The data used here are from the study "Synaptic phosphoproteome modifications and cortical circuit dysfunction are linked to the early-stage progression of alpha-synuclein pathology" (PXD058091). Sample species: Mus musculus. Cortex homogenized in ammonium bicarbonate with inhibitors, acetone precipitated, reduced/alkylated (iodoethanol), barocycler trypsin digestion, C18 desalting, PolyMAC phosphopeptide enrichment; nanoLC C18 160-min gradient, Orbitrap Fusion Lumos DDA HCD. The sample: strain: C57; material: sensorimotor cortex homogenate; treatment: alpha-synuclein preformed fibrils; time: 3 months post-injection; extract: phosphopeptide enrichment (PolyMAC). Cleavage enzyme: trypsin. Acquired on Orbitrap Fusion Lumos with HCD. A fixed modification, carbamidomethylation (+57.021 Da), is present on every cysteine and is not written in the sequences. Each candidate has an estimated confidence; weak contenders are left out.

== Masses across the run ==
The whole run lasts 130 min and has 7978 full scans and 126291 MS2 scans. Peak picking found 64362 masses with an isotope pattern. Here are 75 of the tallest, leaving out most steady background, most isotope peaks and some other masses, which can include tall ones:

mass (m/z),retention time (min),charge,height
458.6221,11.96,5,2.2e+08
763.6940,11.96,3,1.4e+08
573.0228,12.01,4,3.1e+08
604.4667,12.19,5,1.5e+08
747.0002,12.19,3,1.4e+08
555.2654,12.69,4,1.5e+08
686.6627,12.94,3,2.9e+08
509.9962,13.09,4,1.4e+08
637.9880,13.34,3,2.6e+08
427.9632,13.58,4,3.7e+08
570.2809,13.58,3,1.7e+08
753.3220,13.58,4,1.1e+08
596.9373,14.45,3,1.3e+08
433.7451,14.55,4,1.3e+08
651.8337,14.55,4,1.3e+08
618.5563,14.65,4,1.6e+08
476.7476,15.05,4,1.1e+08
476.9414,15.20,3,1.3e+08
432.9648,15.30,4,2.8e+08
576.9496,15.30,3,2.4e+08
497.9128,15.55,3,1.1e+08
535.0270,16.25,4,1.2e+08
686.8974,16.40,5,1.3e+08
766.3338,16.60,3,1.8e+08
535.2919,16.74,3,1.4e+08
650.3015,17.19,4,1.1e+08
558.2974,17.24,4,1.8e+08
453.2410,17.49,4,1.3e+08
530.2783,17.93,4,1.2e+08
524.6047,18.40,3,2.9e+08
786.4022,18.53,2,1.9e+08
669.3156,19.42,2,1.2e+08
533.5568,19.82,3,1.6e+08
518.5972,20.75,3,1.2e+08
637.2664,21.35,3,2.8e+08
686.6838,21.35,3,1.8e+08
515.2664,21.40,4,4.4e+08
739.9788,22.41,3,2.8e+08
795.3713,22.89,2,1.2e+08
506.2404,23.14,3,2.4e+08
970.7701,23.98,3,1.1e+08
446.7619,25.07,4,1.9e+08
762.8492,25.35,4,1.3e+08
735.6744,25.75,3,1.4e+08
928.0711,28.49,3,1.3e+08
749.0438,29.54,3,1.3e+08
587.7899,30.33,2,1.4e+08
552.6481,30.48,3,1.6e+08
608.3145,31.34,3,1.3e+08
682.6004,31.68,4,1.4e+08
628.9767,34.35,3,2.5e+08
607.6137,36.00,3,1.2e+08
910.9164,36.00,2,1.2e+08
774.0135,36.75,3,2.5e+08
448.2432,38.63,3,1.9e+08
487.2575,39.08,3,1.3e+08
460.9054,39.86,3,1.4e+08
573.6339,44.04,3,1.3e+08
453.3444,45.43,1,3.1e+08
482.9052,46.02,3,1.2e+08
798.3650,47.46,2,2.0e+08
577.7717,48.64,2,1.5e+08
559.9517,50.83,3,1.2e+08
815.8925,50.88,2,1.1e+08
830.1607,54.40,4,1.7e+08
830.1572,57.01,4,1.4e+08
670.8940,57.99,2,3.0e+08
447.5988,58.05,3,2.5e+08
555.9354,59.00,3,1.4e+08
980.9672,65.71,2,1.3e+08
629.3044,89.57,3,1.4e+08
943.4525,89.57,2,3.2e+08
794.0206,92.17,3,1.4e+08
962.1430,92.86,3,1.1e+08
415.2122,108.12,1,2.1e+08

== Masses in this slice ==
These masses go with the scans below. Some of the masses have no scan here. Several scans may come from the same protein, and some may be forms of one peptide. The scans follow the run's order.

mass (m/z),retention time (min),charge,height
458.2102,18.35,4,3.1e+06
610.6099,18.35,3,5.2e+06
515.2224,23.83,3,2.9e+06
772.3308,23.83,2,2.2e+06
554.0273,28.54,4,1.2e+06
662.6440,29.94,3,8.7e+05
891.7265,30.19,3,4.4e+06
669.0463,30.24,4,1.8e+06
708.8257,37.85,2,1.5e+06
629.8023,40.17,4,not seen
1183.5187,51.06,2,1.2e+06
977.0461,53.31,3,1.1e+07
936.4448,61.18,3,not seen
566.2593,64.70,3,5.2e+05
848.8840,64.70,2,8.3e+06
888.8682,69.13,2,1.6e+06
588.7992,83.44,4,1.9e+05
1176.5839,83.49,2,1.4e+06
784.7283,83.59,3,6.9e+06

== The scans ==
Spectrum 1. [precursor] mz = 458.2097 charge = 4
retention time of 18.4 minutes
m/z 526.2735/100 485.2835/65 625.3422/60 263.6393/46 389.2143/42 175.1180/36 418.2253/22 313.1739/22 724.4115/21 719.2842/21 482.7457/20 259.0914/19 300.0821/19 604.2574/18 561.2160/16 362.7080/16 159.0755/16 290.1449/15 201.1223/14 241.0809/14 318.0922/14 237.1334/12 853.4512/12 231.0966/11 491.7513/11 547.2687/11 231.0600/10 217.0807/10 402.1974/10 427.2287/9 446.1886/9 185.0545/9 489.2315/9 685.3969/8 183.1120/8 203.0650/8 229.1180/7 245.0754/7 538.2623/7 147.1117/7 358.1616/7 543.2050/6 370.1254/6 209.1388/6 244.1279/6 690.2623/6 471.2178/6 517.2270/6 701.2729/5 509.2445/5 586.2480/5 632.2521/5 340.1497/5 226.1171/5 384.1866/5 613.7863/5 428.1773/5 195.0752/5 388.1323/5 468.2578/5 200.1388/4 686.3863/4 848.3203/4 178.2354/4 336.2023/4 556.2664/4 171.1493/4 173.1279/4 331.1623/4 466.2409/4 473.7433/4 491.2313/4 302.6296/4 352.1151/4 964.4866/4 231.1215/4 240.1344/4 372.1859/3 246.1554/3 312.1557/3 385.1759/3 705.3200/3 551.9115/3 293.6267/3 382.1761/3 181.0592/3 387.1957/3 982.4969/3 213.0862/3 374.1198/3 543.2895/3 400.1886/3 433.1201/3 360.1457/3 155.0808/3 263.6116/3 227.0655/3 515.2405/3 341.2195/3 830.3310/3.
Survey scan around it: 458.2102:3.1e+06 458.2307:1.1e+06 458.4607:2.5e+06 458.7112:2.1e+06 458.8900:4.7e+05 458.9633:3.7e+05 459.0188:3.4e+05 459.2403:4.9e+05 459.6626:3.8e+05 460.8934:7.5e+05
Leading candidate: SAKDSDDEEEVVHVDR
Posterior probability: 99%
Assignments:
b2	159.0755
y1	175.1180
int DS-H2O	185.0545
int AK	200.1388
int EV-CO	201.1223
int DS	203.0650
int VH-CO	209.1388
int DE-CO	217.0807
int DE-H2O	227.0655
int EV	229.1180
int DD	231.0600
int EE-CO	231.0966
int VH	237.1334
int EE-H2O	241.0809
int KD	244.1279
int DE	245.0754
int EE	259.0914
y4²⁺	263.6393
y2	290.1449
b6-H2O²⁺	293.6267
int DSD-H2O	300.0821
b6²⁺	302.6296
y5²⁺	313.1739
int DSD	318.0922
int KDS	331.1623
int VVH	336.2023
int EEV-H2O	340.1497
int EEV	358.1616
b7²⁺	360.1457
y6²⁺	362.7080
int EEE-H2O	370.1254
y3-NH3	372.1859
int DEE	374.1198
b4-H2O	384.1866
b4-NH3	385.1759
int EEE	388.1323
y3	389.2143
b4	402.1974
y7-H2O²⁺	418.2253
y7²⁺	427.2287
int DSDD	433.1201
int KDSD	446.1886
b5-H2O	471.2178
y8-H2O²⁺	482.7457
b5	489.2315
y8²⁺	491.7513
y4-NH3	509.2445
y4	526.2735
y9-H2O²⁺	547.2687
y9²⁺	556.2664
b6-H2O	586.2480
b6	604.2574
y10²⁺	613.7863
y5	625.3422
b7-H2O	701.2729
b7	719.2842
y6	724.4115
b8	848.3203
y7	853.4512
y8-H2O	964.4866
y8	982.4969

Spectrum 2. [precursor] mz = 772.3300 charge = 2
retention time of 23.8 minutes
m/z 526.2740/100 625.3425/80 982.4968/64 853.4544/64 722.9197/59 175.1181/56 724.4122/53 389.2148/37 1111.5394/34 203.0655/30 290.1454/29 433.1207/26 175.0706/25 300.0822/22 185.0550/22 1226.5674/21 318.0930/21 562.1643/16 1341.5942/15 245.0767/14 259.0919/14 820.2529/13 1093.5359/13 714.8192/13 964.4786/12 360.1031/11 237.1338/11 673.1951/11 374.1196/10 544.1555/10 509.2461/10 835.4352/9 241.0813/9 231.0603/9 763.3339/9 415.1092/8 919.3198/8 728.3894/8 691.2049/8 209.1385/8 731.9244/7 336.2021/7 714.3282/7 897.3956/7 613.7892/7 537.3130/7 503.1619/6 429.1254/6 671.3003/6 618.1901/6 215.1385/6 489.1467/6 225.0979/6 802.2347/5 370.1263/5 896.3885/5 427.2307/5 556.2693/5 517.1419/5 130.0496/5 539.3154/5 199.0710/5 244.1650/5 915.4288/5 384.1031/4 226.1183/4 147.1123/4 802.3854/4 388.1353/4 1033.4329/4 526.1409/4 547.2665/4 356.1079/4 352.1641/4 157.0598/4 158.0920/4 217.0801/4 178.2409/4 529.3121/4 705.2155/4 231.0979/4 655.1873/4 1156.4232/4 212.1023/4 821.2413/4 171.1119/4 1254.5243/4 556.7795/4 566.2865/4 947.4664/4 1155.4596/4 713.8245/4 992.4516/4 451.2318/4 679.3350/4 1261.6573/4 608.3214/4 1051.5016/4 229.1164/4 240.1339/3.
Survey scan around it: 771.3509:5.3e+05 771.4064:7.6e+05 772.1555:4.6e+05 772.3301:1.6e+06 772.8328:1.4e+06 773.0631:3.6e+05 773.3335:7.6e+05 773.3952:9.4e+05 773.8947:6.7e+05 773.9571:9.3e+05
Compared with scan 1, the neutral mass is about 286.16 Da lighter. Shared peaks include that scan's y4, y5, y6, y7, y7²⁺, y8, y9²⁺ and y10²⁺. Shifted by that mass: scan 1's b5 to 203.0655 (b2 here), b6 to 318.0930 (b3 here), b7 to 433.1207 (b4 here), b8 to 562.1643 (b5 here).
Leading candidate: DSDDEEEVVHVDR
Posterior probability: 99%
Assignments:
y1-NH3	158.0920
a2	175.0706
y1	175.1181
b2-H2O	185.0550
b2	203.0655
int VH-CO	209.1385
int DE-CO	217.0801
int EV	229.1164
int DD	231.0603
int EE-CO	231.0979
int VH	237.1338
int EE-H2O	241.0813
int DE	245.0767
int EE	259.0919
y2	290.1454
b3-H2O	300.0822
b3	318.0930
int VVH	336.2021
int HVD	352.1641
int DEE-H2O	356.1079
int DDE	360.1031
int EEE-H2O	370.1263
int DEE	374.1196
int EEE	388.1353
y3	389.2148
b4-H2O	415.1092
y7²⁺	427.2307
b4	433.1207
int VHVD	451.2318
int DDEE	489.1467
int DEEE	503.1619
y4-NH3	509.2461
y4	526.2740
b5-H2O	544.1555
y9-H2O²⁺	547.2665
y9²⁺	556.2693
b5	562.1643
y5-NH3	608.3214
y10²⁺	613.7892
y5	625.3425
y11²⁺	671.3003
b6-H2O	673.1951
b6	691.2049
y12²⁺	714.8192
y6	724.4122
b7-H2O	802.2347
b7	820.2529
y7-H2O	835.4352
y7	853.4544
b8	919.3198
y8-H2O	964.4786
y8	982.4968
y9-H2O	1093.5359
y9	1111.5394
y10	1226.5674
b11	1254.5243
y11	1341.5942

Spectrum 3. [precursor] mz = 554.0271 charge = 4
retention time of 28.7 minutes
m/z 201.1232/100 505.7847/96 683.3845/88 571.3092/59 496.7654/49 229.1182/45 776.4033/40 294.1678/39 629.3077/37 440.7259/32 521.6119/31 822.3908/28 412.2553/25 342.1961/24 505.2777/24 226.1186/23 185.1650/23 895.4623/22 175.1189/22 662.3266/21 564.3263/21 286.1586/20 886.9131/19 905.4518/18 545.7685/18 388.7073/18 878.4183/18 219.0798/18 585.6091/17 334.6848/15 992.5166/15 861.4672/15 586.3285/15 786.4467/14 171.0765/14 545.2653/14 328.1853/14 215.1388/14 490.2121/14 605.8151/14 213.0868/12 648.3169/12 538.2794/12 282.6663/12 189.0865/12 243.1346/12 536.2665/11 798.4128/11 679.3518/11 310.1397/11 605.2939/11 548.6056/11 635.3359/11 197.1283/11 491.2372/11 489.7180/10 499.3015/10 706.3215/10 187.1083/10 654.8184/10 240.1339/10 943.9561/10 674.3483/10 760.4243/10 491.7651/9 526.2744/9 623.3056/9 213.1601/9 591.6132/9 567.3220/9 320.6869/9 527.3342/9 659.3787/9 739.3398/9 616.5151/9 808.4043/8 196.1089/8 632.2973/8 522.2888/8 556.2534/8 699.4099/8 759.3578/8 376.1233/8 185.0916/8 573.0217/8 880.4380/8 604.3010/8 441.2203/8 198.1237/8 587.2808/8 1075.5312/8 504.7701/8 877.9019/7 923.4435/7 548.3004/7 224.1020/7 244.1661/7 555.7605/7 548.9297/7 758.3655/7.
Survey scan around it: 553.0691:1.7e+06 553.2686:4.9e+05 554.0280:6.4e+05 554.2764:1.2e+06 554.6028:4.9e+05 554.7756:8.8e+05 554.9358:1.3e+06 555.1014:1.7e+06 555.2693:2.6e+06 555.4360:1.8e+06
Leading candidate: DLVLESKQEHEEPDGGFRK
Posterior probability: 90%
Assignments:
a2	201.1232
b2	229.1182
y5²⁺	282.6663
b3	328.1853
y7²⁺	388.7073
y14³⁺	548.6056
y5	564.3263
y15³⁺	591.6132
y16³⁺	629.3077
b11²⁺	654.8184
y17³⁺	662.3266
y6	679.3518
y12-NH3²⁺	706.3215
b13-NH3²⁺	759.3578
y7	776.4033
y14²⁺	822.3908
y15-H2O²⁺	877.9019
y15²⁺	886.9131
y8	905.4518

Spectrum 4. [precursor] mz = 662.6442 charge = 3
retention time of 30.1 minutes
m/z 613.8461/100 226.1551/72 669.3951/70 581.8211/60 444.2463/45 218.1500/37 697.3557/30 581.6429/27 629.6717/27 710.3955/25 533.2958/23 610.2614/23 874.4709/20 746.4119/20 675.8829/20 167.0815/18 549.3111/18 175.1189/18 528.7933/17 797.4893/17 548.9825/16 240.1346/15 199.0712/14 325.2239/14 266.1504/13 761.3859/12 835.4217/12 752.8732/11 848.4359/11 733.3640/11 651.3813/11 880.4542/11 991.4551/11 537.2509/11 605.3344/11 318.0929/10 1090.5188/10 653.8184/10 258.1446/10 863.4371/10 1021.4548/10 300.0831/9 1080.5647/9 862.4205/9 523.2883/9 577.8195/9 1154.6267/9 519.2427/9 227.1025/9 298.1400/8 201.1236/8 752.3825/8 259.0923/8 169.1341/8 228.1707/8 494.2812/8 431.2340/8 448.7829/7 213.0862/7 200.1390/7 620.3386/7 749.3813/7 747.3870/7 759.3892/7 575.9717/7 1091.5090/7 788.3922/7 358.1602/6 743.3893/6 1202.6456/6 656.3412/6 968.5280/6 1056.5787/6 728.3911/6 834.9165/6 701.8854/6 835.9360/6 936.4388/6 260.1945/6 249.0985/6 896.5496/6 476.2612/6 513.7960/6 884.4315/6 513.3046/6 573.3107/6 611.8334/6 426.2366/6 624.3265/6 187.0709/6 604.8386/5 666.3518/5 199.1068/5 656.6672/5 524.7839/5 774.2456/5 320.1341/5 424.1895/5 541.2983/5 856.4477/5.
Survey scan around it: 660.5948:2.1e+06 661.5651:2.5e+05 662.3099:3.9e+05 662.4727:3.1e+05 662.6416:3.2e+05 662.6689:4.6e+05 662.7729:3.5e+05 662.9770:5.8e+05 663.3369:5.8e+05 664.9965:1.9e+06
Leading candidate: DSDFQACPPPTPTRPGSR
Posterior probability: 90%
Assignments:
y1	175.1189
b3-H2O	300.0831
b3	318.0929
y9-NH3²⁺	476.2612
y10-NH3²⁺	524.7839
y10²⁺	533.2958
y11-NH3²⁺	573.3107
y11²⁺	581.8211
y6-NH3	656.3412
y13²⁺	697.3557
y14-H2O²⁺	752.3825
y14-NH3²⁺	752.8732
y14²⁺	761.3859
y15²⁺	834.9165
y15²⁺ isotope	835.4217
y9	968.5280

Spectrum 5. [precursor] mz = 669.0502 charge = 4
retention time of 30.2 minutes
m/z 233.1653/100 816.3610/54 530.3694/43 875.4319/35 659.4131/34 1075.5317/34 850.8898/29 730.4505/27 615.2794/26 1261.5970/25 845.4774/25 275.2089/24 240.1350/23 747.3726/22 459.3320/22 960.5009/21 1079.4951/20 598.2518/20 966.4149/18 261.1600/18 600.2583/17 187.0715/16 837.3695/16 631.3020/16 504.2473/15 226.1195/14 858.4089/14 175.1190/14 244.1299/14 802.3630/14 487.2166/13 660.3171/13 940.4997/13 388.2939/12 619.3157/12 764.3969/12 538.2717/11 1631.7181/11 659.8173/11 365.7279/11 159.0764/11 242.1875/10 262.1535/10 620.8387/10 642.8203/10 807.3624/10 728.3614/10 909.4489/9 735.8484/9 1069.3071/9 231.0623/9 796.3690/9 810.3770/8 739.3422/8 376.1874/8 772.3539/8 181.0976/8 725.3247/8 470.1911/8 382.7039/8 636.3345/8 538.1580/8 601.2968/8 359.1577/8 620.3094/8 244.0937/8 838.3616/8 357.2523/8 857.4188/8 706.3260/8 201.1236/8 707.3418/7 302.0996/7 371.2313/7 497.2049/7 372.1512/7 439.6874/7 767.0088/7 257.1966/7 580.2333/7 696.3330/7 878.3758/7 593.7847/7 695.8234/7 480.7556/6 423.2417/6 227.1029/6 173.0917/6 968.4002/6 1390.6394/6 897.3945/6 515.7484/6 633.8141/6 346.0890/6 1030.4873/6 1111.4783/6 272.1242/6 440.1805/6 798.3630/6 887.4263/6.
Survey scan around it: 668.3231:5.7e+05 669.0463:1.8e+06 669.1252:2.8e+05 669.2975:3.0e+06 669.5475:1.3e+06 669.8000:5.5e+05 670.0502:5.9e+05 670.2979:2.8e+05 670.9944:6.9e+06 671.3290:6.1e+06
Leading candidate: FIDKDQQPS[Phospho]GSEGEDDDAEAALKK
Posterior probability: 85%
Not ruled out: other (prob. 15%)
Assignments:
int EG-CO	159.0764
int EG	187.0715
int QP	226.1195
int DD	231.0623
a2	233.1653
int LK	242.1875
int DQ	244.0937
b4-NH3²⁺	244.1299
y2-H2O	257.1966
b2	261.1600
int AEA	272.1242
y2	275.2089
int GED	302.0996
int DDD	346.0890
int DKD	359.1577
y7²⁺	365.7279
int DQQ	372.1512
b3	376.1874
y3	388.2939
y8²⁺	423.2417
y4	459.3320
y9²⁺	480.7556
int DKDQ	487.2166
y5	530.3694
int PS[Phospho]GSE	538.1580
y10²⁺	538.2717
y11-H2O²⁺	593.7847
y17³⁺	600.2583
b5-H2O	601.2968
b5	619.3157
y12²⁺	631.3020
y6	659.4131
y13²⁺	695.8234
y7	730.4505
y14²⁺	739.3422
b6	747.3726
y16-H3PO4²⁺	802.3630
y8	845.4774
y17-H3PO4²⁺	850.8898
b7-H2O	857.4188
b7-NH3	858.4089
b7	875.4319
y9	960.5009
y10	1075.5317
y12	1261.5970
y13	1390.6394

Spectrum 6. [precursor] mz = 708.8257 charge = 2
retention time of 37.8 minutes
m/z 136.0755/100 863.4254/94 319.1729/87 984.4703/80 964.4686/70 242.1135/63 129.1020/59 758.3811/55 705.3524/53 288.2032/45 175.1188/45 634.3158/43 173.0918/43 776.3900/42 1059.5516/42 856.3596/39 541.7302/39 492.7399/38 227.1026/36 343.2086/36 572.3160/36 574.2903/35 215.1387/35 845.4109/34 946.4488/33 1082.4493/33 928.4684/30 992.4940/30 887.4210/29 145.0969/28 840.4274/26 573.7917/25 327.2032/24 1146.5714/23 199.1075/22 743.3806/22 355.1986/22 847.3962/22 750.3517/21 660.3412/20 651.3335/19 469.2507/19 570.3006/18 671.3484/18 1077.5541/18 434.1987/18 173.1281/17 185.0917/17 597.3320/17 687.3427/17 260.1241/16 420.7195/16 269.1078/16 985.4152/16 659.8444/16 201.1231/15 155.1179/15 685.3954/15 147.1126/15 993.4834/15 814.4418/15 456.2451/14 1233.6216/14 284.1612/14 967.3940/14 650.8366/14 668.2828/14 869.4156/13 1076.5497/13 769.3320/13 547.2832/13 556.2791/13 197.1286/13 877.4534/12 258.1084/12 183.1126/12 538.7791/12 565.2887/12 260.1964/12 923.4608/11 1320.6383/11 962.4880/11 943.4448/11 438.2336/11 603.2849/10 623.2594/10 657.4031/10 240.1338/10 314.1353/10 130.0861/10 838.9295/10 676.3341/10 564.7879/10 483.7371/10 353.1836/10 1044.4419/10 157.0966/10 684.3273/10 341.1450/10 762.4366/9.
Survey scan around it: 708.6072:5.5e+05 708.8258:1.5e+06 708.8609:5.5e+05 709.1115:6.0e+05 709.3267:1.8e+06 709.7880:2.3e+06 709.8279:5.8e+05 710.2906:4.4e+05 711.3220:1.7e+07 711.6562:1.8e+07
Leading candidate: TAS[Phospho]LTSAASIDGSR
Posterior probability: 70%
Not ruled out: TASLT[Phospho]SAASIDGSR (prob. 20%)
Assignments (best match):
a2	145.0969
b2	173.0918
y1	175.1188
b3-H3PO4	242.1135
int TSA	260.1241
y3	319.1729
y7²⁺	353.1836
b4-H3PO4	355.1986
y4	434.1987
b5-H3PO4	456.2451
y5	547.2832
y12-H3PO4²⁺	573.7917
y6	634.3158
y7-H2O	687.3427
y7	705.3524
y8-H2O	758.3811
y8	776.3900
y9-H2O	845.4109
y9	863.4254
y10	964.4686
y11-H2O	1059.5516
y11	1077.5541
y12-H3PO4	1146.5714

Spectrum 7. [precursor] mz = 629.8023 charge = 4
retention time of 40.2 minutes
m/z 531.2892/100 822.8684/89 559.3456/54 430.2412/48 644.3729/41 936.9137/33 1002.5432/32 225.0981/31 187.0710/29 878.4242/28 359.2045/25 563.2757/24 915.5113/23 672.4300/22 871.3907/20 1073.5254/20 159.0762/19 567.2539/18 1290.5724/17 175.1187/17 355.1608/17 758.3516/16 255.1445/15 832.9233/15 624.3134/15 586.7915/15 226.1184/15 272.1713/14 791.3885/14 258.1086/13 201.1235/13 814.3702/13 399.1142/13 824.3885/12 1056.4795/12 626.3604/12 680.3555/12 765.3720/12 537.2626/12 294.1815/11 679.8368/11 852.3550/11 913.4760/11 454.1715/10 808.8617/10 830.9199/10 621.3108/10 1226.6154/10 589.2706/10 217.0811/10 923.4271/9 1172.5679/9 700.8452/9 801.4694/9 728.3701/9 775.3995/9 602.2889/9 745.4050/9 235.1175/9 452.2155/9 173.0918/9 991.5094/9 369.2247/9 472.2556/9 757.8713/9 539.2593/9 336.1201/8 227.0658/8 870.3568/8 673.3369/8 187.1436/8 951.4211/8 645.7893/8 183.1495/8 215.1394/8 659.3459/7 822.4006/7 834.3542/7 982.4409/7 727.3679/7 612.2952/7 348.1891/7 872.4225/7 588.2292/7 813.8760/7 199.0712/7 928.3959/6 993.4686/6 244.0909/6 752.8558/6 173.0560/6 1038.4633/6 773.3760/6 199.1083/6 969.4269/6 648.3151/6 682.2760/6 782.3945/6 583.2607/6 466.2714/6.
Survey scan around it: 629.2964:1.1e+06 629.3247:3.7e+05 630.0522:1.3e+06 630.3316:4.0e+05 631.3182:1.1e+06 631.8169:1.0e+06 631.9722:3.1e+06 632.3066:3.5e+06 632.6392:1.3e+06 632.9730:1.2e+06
Leading candidate: DGGSHIDSTVSPHPQEPMLTASPR
Posterior probability: 99%
Assignments:
int AS	159.0762
b2	173.0560
int TA	173.0918
y1	175.1187
int LT-CO	187.1436
int TV	201.1235
int LT	215.1394
int SH	225.0981
int PQ	226.1184
int PH	235.1175
y2-NH3	255.1445
int QE	258.1086
y2	272.1713
int PQE	355.1608
y3	359.2045
y4	430.2412
int PQEP	452.2155
b5	454.1715
y5	531.2892
a6	539.2593
b6	567.2539
y22⁴⁺	586.7915
int PHPQE	589.2706
y6-H2O	626.3604
y6	644.3729
b13²⁺	645.7893
y12-H2O²⁺	673.3369
b7	682.2760
b15²⁺	758.3516
y14-H2O²⁺	765.3720
b16²⁺	822.8684
b9-H2O	852.3550
b9	870.3568
b17²⁺	871.3907
b18-NH3²⁺	928.3959
b18²⁺	936.9137
b10-H2O	951.4211
b10	969.4269
b19²⁺	993.4686
b11-H2O	1038.4633
y22²⁺	1172.5679
y11	1226.6154
b13	1290.5724

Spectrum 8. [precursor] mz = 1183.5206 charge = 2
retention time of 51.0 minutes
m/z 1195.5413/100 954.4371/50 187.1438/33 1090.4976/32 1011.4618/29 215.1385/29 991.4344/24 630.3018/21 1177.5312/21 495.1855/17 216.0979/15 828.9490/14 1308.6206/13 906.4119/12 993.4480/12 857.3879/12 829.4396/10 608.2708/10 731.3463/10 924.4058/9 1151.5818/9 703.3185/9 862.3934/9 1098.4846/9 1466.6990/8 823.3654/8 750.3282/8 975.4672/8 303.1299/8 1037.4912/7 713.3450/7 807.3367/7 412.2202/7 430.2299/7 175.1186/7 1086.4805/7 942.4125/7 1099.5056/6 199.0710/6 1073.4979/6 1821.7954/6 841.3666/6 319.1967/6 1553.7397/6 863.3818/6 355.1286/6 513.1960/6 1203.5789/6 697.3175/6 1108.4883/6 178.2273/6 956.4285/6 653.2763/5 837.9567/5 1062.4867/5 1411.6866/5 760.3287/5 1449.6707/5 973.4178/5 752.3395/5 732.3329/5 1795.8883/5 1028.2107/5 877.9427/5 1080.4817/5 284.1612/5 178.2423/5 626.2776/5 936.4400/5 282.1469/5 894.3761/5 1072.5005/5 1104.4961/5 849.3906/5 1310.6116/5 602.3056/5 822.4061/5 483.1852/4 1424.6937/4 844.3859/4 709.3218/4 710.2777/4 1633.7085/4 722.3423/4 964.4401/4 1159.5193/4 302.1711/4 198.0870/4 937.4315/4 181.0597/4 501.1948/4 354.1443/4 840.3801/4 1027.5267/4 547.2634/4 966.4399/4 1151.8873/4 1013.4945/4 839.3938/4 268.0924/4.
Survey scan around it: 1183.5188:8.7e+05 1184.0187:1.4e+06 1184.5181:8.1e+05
Leading candidate: TLSQS[Phospho]SESGTLPSGPPGHTMEVS
Posterior probability: 45%
Not ruled out: TLSQSS[Phospho]ESGTLPSGPPGHTMEVS (prob. 40%); TLSQSSES[Phospho]GTLPSGPPGHTMEVS (prob. 10%)
Assignments (best match):
a2	187.1438
int SQ-H2O	198.0870
b2	215.1385
int SQ	216.0979
b3-H2O	284.1612
b3	302.1711
b4-H2O	412.2202
b4	430.2299
int PGHTME	653.2763
y6	703.3185
y7	760.3287
y8	857.3879
y9-H2O	936.4400
b19-H2O²⁺	942.4125
y9	954.4371
y10-H2O	993.4480
y10	1011.4618
b11-H3PO4	1073.4979
y11-H2O	1080.4817
y11	1098.4846
y12-H2O	1177.5312
y12	1195.5413
y13	1308.6206
b15-H3PO4	1411.6866
y15	1466.6990
y16	1553.7397

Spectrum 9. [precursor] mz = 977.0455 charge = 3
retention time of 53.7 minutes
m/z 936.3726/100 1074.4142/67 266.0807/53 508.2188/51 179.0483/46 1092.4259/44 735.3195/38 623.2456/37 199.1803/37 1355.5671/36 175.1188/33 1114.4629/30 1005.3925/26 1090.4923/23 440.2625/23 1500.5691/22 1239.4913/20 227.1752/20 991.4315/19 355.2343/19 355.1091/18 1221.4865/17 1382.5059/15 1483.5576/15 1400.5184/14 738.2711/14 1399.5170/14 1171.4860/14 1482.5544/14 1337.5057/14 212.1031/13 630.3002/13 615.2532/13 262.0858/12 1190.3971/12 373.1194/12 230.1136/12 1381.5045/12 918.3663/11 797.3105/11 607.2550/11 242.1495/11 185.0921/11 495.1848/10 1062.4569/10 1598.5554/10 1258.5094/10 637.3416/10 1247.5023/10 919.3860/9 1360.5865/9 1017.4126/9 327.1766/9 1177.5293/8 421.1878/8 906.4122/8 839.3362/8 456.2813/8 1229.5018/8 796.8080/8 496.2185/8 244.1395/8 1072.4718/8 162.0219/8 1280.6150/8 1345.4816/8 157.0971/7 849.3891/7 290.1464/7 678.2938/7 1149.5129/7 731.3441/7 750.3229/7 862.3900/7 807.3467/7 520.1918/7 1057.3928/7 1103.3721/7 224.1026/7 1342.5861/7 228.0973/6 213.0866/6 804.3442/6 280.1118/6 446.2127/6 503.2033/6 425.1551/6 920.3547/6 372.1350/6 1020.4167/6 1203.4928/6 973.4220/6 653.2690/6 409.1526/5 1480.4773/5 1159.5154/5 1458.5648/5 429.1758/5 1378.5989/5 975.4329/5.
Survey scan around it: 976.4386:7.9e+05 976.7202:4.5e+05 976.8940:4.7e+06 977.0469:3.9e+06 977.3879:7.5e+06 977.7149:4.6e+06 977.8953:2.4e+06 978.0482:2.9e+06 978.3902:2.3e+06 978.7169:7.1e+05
Leading candidate: S[Phospho]RTLS[Phospho]QS[Phospho]SESGTLPSGPPGHTMEVSC
Posterior probability: 20%
Not ruled out: S[Phospho]RTLS[Phospho]QSS[Phospho]ESGTLPSGPPGHTMEVSC (prob. 15%); SRT[Phospho]LS[Phospho]QSS[Phospho]ESGTLPSGPPGHTMEVSC (prob. 10%); SRT[Phospho]LS[Phospho]QS[Phospho]SESGTLPSGPPGHTMEVSC (prob. 10%); other (prob. 45%)
Assignments (best match):
y1	179.0483
y2	266.0807
b3-H3PO4	327.1766
b3	425.1551
b4-H3PO4	440.2625
b8-H3PO4²⁺	495.1848
b5-H3PO4	607.2550
int PGHTME	653.2690
y13²⁺	678.2938
b6-H3PO4	735.3195
y8	920.3547
b18²⁺	1005.3925
y9	1017.4126
y10	1114.4629
y11	1171.4860
y12	1258.5094
y13	1355.5671

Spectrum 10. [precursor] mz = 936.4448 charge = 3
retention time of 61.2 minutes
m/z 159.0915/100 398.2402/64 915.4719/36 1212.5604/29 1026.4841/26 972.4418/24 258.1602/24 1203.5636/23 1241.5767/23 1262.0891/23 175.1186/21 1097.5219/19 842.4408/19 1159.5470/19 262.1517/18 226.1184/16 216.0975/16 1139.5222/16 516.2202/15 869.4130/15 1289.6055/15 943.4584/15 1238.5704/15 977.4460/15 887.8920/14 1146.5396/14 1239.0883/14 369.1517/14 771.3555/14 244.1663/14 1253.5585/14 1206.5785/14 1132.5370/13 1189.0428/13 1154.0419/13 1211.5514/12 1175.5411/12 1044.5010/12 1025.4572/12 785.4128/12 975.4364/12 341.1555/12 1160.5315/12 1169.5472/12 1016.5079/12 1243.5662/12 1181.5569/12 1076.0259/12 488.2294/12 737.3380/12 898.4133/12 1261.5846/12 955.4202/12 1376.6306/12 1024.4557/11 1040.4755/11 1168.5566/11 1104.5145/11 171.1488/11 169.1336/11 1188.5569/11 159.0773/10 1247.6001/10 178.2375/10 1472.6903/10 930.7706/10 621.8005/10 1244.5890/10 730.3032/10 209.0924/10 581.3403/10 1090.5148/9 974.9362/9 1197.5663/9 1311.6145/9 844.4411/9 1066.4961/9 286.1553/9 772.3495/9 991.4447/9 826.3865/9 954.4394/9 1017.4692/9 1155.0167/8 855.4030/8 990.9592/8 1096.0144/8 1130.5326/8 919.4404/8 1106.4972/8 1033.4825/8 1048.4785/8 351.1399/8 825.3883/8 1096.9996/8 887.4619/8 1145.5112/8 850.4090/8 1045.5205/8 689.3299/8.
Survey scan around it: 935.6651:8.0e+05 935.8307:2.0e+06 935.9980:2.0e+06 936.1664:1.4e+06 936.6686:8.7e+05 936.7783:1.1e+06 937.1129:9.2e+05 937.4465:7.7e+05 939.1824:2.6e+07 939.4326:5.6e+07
Leading candidate: no peptide assigned

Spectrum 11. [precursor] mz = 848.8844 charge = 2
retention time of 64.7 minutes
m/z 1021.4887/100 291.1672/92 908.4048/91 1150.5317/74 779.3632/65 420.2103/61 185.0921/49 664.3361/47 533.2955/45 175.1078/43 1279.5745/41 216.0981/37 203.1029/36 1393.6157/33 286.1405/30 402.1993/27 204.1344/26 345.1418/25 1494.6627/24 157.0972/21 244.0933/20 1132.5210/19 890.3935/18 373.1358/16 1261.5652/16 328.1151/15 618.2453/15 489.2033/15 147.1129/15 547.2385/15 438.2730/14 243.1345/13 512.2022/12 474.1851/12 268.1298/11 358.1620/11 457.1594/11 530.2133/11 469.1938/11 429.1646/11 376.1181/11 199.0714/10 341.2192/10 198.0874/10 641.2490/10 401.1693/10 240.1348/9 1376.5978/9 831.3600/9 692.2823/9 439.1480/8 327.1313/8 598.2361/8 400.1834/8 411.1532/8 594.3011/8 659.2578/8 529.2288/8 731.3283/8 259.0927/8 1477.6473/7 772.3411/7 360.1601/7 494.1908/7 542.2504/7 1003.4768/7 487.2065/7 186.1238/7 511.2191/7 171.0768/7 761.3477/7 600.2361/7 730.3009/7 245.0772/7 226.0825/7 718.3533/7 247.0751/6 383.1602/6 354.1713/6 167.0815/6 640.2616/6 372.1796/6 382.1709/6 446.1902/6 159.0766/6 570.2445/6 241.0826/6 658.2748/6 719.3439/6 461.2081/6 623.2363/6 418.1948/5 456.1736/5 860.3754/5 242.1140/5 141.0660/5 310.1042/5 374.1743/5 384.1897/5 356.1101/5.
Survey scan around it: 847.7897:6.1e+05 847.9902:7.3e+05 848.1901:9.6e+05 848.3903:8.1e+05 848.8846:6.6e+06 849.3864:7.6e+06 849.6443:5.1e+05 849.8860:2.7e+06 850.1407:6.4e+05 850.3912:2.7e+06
Leading candidate: TTTNEELEDMLESGK
Posterior probability: 99%
Assignments:
y1	147.1129
a2	175.1078
b2-H2O	185.0921
y2-H2O	186.1238
int TN-H2O	198.0874
b2	203.1029
y2	204.1344
int TN	216.0981
int NE-H2O	226.0825
int EE-H2O	241.0826
int EL	243.1345
int NE	244.0933
int ED	245.0772
int DM	247.0751
int EE	259.0927
b3-H2O	286.1405
y3	291.1672
int TNE-H2O	327.1313
int TNE	345.1418
int LED	358.1620
int DML	360.1601
int EEL	372.1796
int NEE	373.1358
int MLE	374.1743
int EDM	376.1181
b4-H2O	400.1834
b4-NH3	401.1693
y4-H2O	402.1993
b4	418.1948
y4	420.2103
y8-NH3²⁺	446.1902
int MLES	461.2081
int TNEE	474.1851
int ELED	487.2065
int LEDM	489.2033
b5-H2O	529.2288
b5-NH3	530.2133
y5	533.2955
b5	547.2385
b6-H2O	658.2748
b6-NH3	659.2578
y6	664.3361
y7-H2O	761.3477
b7-NH3	772.3411
y7	779.3632
y8-H2O	890.3935
y8	908.4048
y9-H2O	1003.4768
y9	1021.4887
y10-H2O	1132.5210
y10	1150.5317
y11-H2O	1261.5652
y11	1279.5745
y12-NH3	1376.5978
y12	1393.6157
y13-NH3	1477.6473
y13	1494.6627

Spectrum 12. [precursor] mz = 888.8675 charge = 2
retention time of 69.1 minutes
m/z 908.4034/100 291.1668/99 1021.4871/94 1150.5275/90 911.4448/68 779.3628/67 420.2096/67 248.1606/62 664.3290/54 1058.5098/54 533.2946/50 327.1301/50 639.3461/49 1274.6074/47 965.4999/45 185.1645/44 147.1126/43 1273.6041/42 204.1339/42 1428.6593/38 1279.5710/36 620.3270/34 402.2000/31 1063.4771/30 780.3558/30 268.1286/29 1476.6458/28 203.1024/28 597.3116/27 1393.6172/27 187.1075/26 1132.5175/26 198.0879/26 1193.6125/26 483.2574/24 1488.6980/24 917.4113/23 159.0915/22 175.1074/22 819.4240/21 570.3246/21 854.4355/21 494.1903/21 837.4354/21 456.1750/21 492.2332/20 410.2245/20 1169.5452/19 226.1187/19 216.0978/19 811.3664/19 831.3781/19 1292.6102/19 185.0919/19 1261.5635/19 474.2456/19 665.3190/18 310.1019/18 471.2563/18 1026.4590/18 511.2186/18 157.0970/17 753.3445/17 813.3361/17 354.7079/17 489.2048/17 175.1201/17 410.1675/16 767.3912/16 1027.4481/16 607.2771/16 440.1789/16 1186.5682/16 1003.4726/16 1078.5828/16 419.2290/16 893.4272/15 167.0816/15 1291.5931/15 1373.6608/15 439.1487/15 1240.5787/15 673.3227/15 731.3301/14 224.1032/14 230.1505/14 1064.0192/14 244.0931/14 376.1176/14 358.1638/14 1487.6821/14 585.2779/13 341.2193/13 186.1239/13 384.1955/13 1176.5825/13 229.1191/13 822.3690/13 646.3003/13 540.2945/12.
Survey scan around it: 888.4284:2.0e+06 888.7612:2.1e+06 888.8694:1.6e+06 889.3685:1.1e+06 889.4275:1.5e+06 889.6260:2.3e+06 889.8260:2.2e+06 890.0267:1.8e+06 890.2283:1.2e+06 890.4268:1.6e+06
Compared with scan 11, this peptide measures about 79.97 Da heavier. Recurring here: scan 11's y5, y6, y7, y8, y9, y10, y11 and y12.
Leading candidate: TTT[Phospho]NEELEDMLESGK
Posterior probability: 75%
Not ruled out: TT[Phospho]TNEELEDMLESGK (prob. 20%); T[Phospho]TTNEELEDMLESGK (prob. 5%)
Assignments (best match):
y1	147.1126
a2	175.1074
b2-H2O	185.0919
y2-H2O	186.1239
y2-NH3	187.1075
b2	203.1024
y2	204.1339
y3	291.1668
int LED	358.1638
int EDM	376.1176
y4-H2O	402.2000
y4	420.2096
int LEDM	489.2048
y5	533.2946
y6	664.3290
y7	779.3628
y8	908.4034
y9-H2O	1003.4726
y9	1021.4871
y10-H2O	1132.5175
y10	1150.5275
y11-H2O	1261.5635
y11	1279.5710
y12	1393.6172
y13-H3PO4	1476.6458

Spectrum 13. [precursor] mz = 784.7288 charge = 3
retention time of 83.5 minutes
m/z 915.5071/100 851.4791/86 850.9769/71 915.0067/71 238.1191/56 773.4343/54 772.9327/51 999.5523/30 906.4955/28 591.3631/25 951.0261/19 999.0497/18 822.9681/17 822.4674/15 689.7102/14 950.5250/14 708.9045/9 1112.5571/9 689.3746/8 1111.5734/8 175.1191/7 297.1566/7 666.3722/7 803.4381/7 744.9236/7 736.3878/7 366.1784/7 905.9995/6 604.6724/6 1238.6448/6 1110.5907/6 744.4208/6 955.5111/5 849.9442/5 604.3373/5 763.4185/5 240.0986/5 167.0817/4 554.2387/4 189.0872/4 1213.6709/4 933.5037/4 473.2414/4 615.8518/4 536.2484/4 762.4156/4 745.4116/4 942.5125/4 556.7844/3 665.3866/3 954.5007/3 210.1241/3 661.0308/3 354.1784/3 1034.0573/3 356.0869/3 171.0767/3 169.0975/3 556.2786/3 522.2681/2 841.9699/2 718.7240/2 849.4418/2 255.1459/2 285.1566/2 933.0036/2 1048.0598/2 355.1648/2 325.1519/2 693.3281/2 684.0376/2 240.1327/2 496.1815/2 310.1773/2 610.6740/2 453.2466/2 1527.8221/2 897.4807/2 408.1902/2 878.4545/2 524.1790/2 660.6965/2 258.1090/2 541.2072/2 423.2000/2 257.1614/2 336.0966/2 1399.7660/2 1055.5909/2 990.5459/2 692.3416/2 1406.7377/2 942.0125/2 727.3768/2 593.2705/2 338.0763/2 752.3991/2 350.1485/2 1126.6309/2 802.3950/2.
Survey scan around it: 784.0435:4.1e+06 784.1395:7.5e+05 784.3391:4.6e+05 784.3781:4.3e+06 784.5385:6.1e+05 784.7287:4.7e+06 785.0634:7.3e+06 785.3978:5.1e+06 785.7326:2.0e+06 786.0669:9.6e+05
Leading candidate: TSS[Phospho]PAQGVGASVSALRPDLGFVR
Posterior probability: 95%
Assignments:
b2-H2O	171.0767
y1	175.1191
b2	189.0872
y2-NH3	257.1614
b3-H3PO4	258.1090
int QGV	285.1566
int PAQ	297.1566
int S[Phospho]PA	336.0966
b3-H2O	338.0763
int PAQG	354.1784
b4-H3PO4	355.1648
b3	356.0869
int PAQGV	453.2466
a5	496.1815
b5	524.1790
y5	591.3631
y11²⁺	615.8518
y12²⁺	665.3866
y20³⁺	666.3722
y13²⁺	708.9045
y14²⁺	744.4208
y14²⁺ isotope	744.9236
y15²⁺	772.9327
y15²⁺ isotope	773.4343
y7	803.4381
y16²⁺	822.4674
y16²⁺ isotope	822.9681
y17-H2O²⁺	841.9699
y17²⁺	850.9769
y17²⁺ isotope	851.4791
y18-H2O²⁺	905.9995
y18-NH3²⁺	906.4955
y18²⁺	915.0067
y18²⁺ isotope	915.5071
y19-NH3²⁺	942.0125
y8-NH3	942.5125
y19²⁺	950.5250
y19²⁺ isotope	951.0261
y20-NH3²⁺	990.5459
y20²⁺	999.0497
y20²⁺ isotope	999.5523
y10-NH3	1126.6309
y11-NH3	1213.6709
y13-NH3	1399.7660
y15-NH3	1527.8221

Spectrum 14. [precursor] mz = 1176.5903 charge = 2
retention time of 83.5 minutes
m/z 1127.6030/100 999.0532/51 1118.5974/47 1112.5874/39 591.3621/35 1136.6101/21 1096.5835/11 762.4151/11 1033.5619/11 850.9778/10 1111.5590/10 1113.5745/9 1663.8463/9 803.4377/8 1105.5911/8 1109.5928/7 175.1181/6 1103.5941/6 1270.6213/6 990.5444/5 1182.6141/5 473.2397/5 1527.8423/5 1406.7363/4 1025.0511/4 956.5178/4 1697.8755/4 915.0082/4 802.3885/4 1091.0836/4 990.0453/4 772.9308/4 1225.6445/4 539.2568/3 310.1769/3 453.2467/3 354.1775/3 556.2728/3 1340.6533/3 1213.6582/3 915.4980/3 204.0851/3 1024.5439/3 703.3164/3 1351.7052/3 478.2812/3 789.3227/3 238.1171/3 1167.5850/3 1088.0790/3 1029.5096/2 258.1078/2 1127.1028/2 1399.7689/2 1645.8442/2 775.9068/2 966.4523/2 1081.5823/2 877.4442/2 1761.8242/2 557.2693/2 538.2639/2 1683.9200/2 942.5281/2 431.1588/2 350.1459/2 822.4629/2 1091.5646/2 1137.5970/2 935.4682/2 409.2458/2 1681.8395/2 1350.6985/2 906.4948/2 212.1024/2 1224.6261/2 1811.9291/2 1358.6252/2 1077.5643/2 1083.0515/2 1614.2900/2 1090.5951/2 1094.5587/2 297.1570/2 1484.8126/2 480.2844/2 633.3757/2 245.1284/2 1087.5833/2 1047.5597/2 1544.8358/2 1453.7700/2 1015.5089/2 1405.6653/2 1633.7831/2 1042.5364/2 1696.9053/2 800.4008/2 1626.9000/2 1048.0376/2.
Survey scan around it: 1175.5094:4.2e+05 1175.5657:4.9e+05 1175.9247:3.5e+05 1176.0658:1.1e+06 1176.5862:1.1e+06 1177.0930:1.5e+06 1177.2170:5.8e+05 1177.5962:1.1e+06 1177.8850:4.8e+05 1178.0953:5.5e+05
The same neutral mass as scan 13, at another charge and at about the same time. The peaks in common include that scan's y1, y5, y7, y15²⁺, y16²⁺, y17²⁺, y18²⁺ and y20²⁺.
Leading candidate: TSS[Phospho]PAQGVGASVSALRPDLGFVR
Posterior probability: 98%
Assignments:
y1	175.1181
b3-H3PO4	258.1078
int PAQ	297.1570
int PAQG	354.1775
int PAQGV	453.2467
y4	478.2812
y5	591.3621
y15²⁺	772.9308
y7	803.4377
y16²⁺	822.4629
y17²⁺	850.9778
y18-NH3²⁺	906.4948
y18²⁺	915.0082
y8-NH3	942.5281
b20²⁺	966.4523
y20-H2O²⁺	990.0453
y20-NH3²⁺	990.5444
y20²⁺	999.0532
y21-H3PO4²⁺	1033.5619
b13-H3PO4	1111.5590
p-H3PO4²⁺	1127.6030
p-H2O²⁺	1167.5850
y11-NH3	1213.6582
y13-NH3	1399.7689
y15-NH3	1527.8423
y15	1544.8358
y16-NH3	1626.9000
b18-H3PO4	1663.8463
y17-NH3	1683.9200
b18	1761.8242

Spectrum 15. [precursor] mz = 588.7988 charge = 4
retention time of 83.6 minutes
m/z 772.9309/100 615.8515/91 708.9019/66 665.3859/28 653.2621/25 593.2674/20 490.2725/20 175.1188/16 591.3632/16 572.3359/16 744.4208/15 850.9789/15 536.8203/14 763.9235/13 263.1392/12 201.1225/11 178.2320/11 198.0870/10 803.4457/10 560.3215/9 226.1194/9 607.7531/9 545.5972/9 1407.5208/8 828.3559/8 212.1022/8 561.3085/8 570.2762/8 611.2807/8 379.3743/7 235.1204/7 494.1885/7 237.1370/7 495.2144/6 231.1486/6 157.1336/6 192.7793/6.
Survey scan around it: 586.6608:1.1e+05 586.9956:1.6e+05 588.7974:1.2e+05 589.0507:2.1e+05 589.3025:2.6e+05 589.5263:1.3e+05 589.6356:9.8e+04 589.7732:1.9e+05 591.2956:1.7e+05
The same neutral mass as scan 14, in a different charge state and at about the same time. Shared peaks include that scan's y1, y5, y7, y15²⁺ and y17²⁺.
Leading candidate: TSS[Phospho]PAQGVGASVSALRPDLGFVR
Posterior probability: 60%
Not ruled out: TS[Phospho]SPAQGVGASVSALRPDLGFVR (prob. 25%); T[Phospho]SSPAQGVGASVSALRPDLGFVR (prob. 10%)
Assignments (best match):
y1	175.1188
y9²⁺	536.8203
y10²⁺	572.3359
y5	591.3632
b7-H3PO4	611.2807
y11²⁺	615.8515
y12²⁺	665.3859
y13²⁺	708.9019
y14²⁺	744.4208
y15-H2O²⁺	763.9235
y15²⁺	772.9309
y7	803.4457
y17²⁺	850.9789

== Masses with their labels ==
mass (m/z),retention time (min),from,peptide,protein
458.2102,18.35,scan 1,SAKDSDDEEEVVHVDR,Stx1b
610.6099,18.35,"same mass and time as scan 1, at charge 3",SAKDSDDEEEVVHVDR,Stx1b
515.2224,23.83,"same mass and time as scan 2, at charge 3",DSDDEEEVVHVDR,Stx1b
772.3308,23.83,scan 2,DSDDEEEVVHVDR,Stx1b
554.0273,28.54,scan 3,DLVLESKQEHEEPDGGFRK,Ppp1r12c
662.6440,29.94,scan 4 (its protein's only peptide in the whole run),DSDFQACPPPTPTRPGSR,Rtn4rl2 (rests on one peptide)
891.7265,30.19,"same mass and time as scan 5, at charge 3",FIDKDQQPS[Phospho]GSEGEDDDAEAALKK,Thumpd1
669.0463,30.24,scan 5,FIDKDQQPS[Phospho]GSEGEDDDAEAALKK,Thumpd1
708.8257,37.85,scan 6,TAS[Phospho]LTSAASIDGSR (site uncertain),Ndrg2
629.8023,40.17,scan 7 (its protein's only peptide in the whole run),DGGSHIDSTVSPHPQEPMLTASPR,Nos1ap (rests on one peptide)
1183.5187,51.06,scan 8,TLSQS[Phospho]SESGTLPSGPPGHTMEVS (site uncertain),Ndrg2
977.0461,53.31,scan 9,S[Phospho]RTLS[Phospho]QS[Phospho]SESGTLPSGPPGHTMEVSC (only a guess),"Ndrg2, if the peptide is right"
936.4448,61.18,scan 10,unknown,-
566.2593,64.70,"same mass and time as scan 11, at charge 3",TTTNEELEDMLESGK,Stx1b
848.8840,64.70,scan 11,TTTNEELEDMLESGK,Stx1b
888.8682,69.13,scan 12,TTT[Phospho]NEELEDMLESGK (site uncertain),Stx1b
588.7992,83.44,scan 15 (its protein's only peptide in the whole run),TSS[Phospho]PAQGVGASVSALRPDLGFVR (site uncertain),Pllp (rests on one peptide)
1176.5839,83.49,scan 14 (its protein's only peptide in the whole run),TSS[Phospho]PAQGVGASVSALRPDLGFVR,Pllp (rests on one peptide)
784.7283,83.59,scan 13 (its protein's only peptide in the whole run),TSS[Phospho]PAQGVGASVSALRPDLGFVR,Pllp (rests on one peptide)

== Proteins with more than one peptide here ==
- Scans 1, 2, 11 and 12: 3 peptides of Syntaxin-1B (Stx1b, P61264). These scans cover residues 10-25 and 158-172 of its 288 residues.
- Scans 6 and 8: 2 peptides of Protein NDRG2 (Ndrg2, Q9QYG0). These scans cover residues 330-343 and 348-370 of its 371 residues. Scan 9 may belong here too.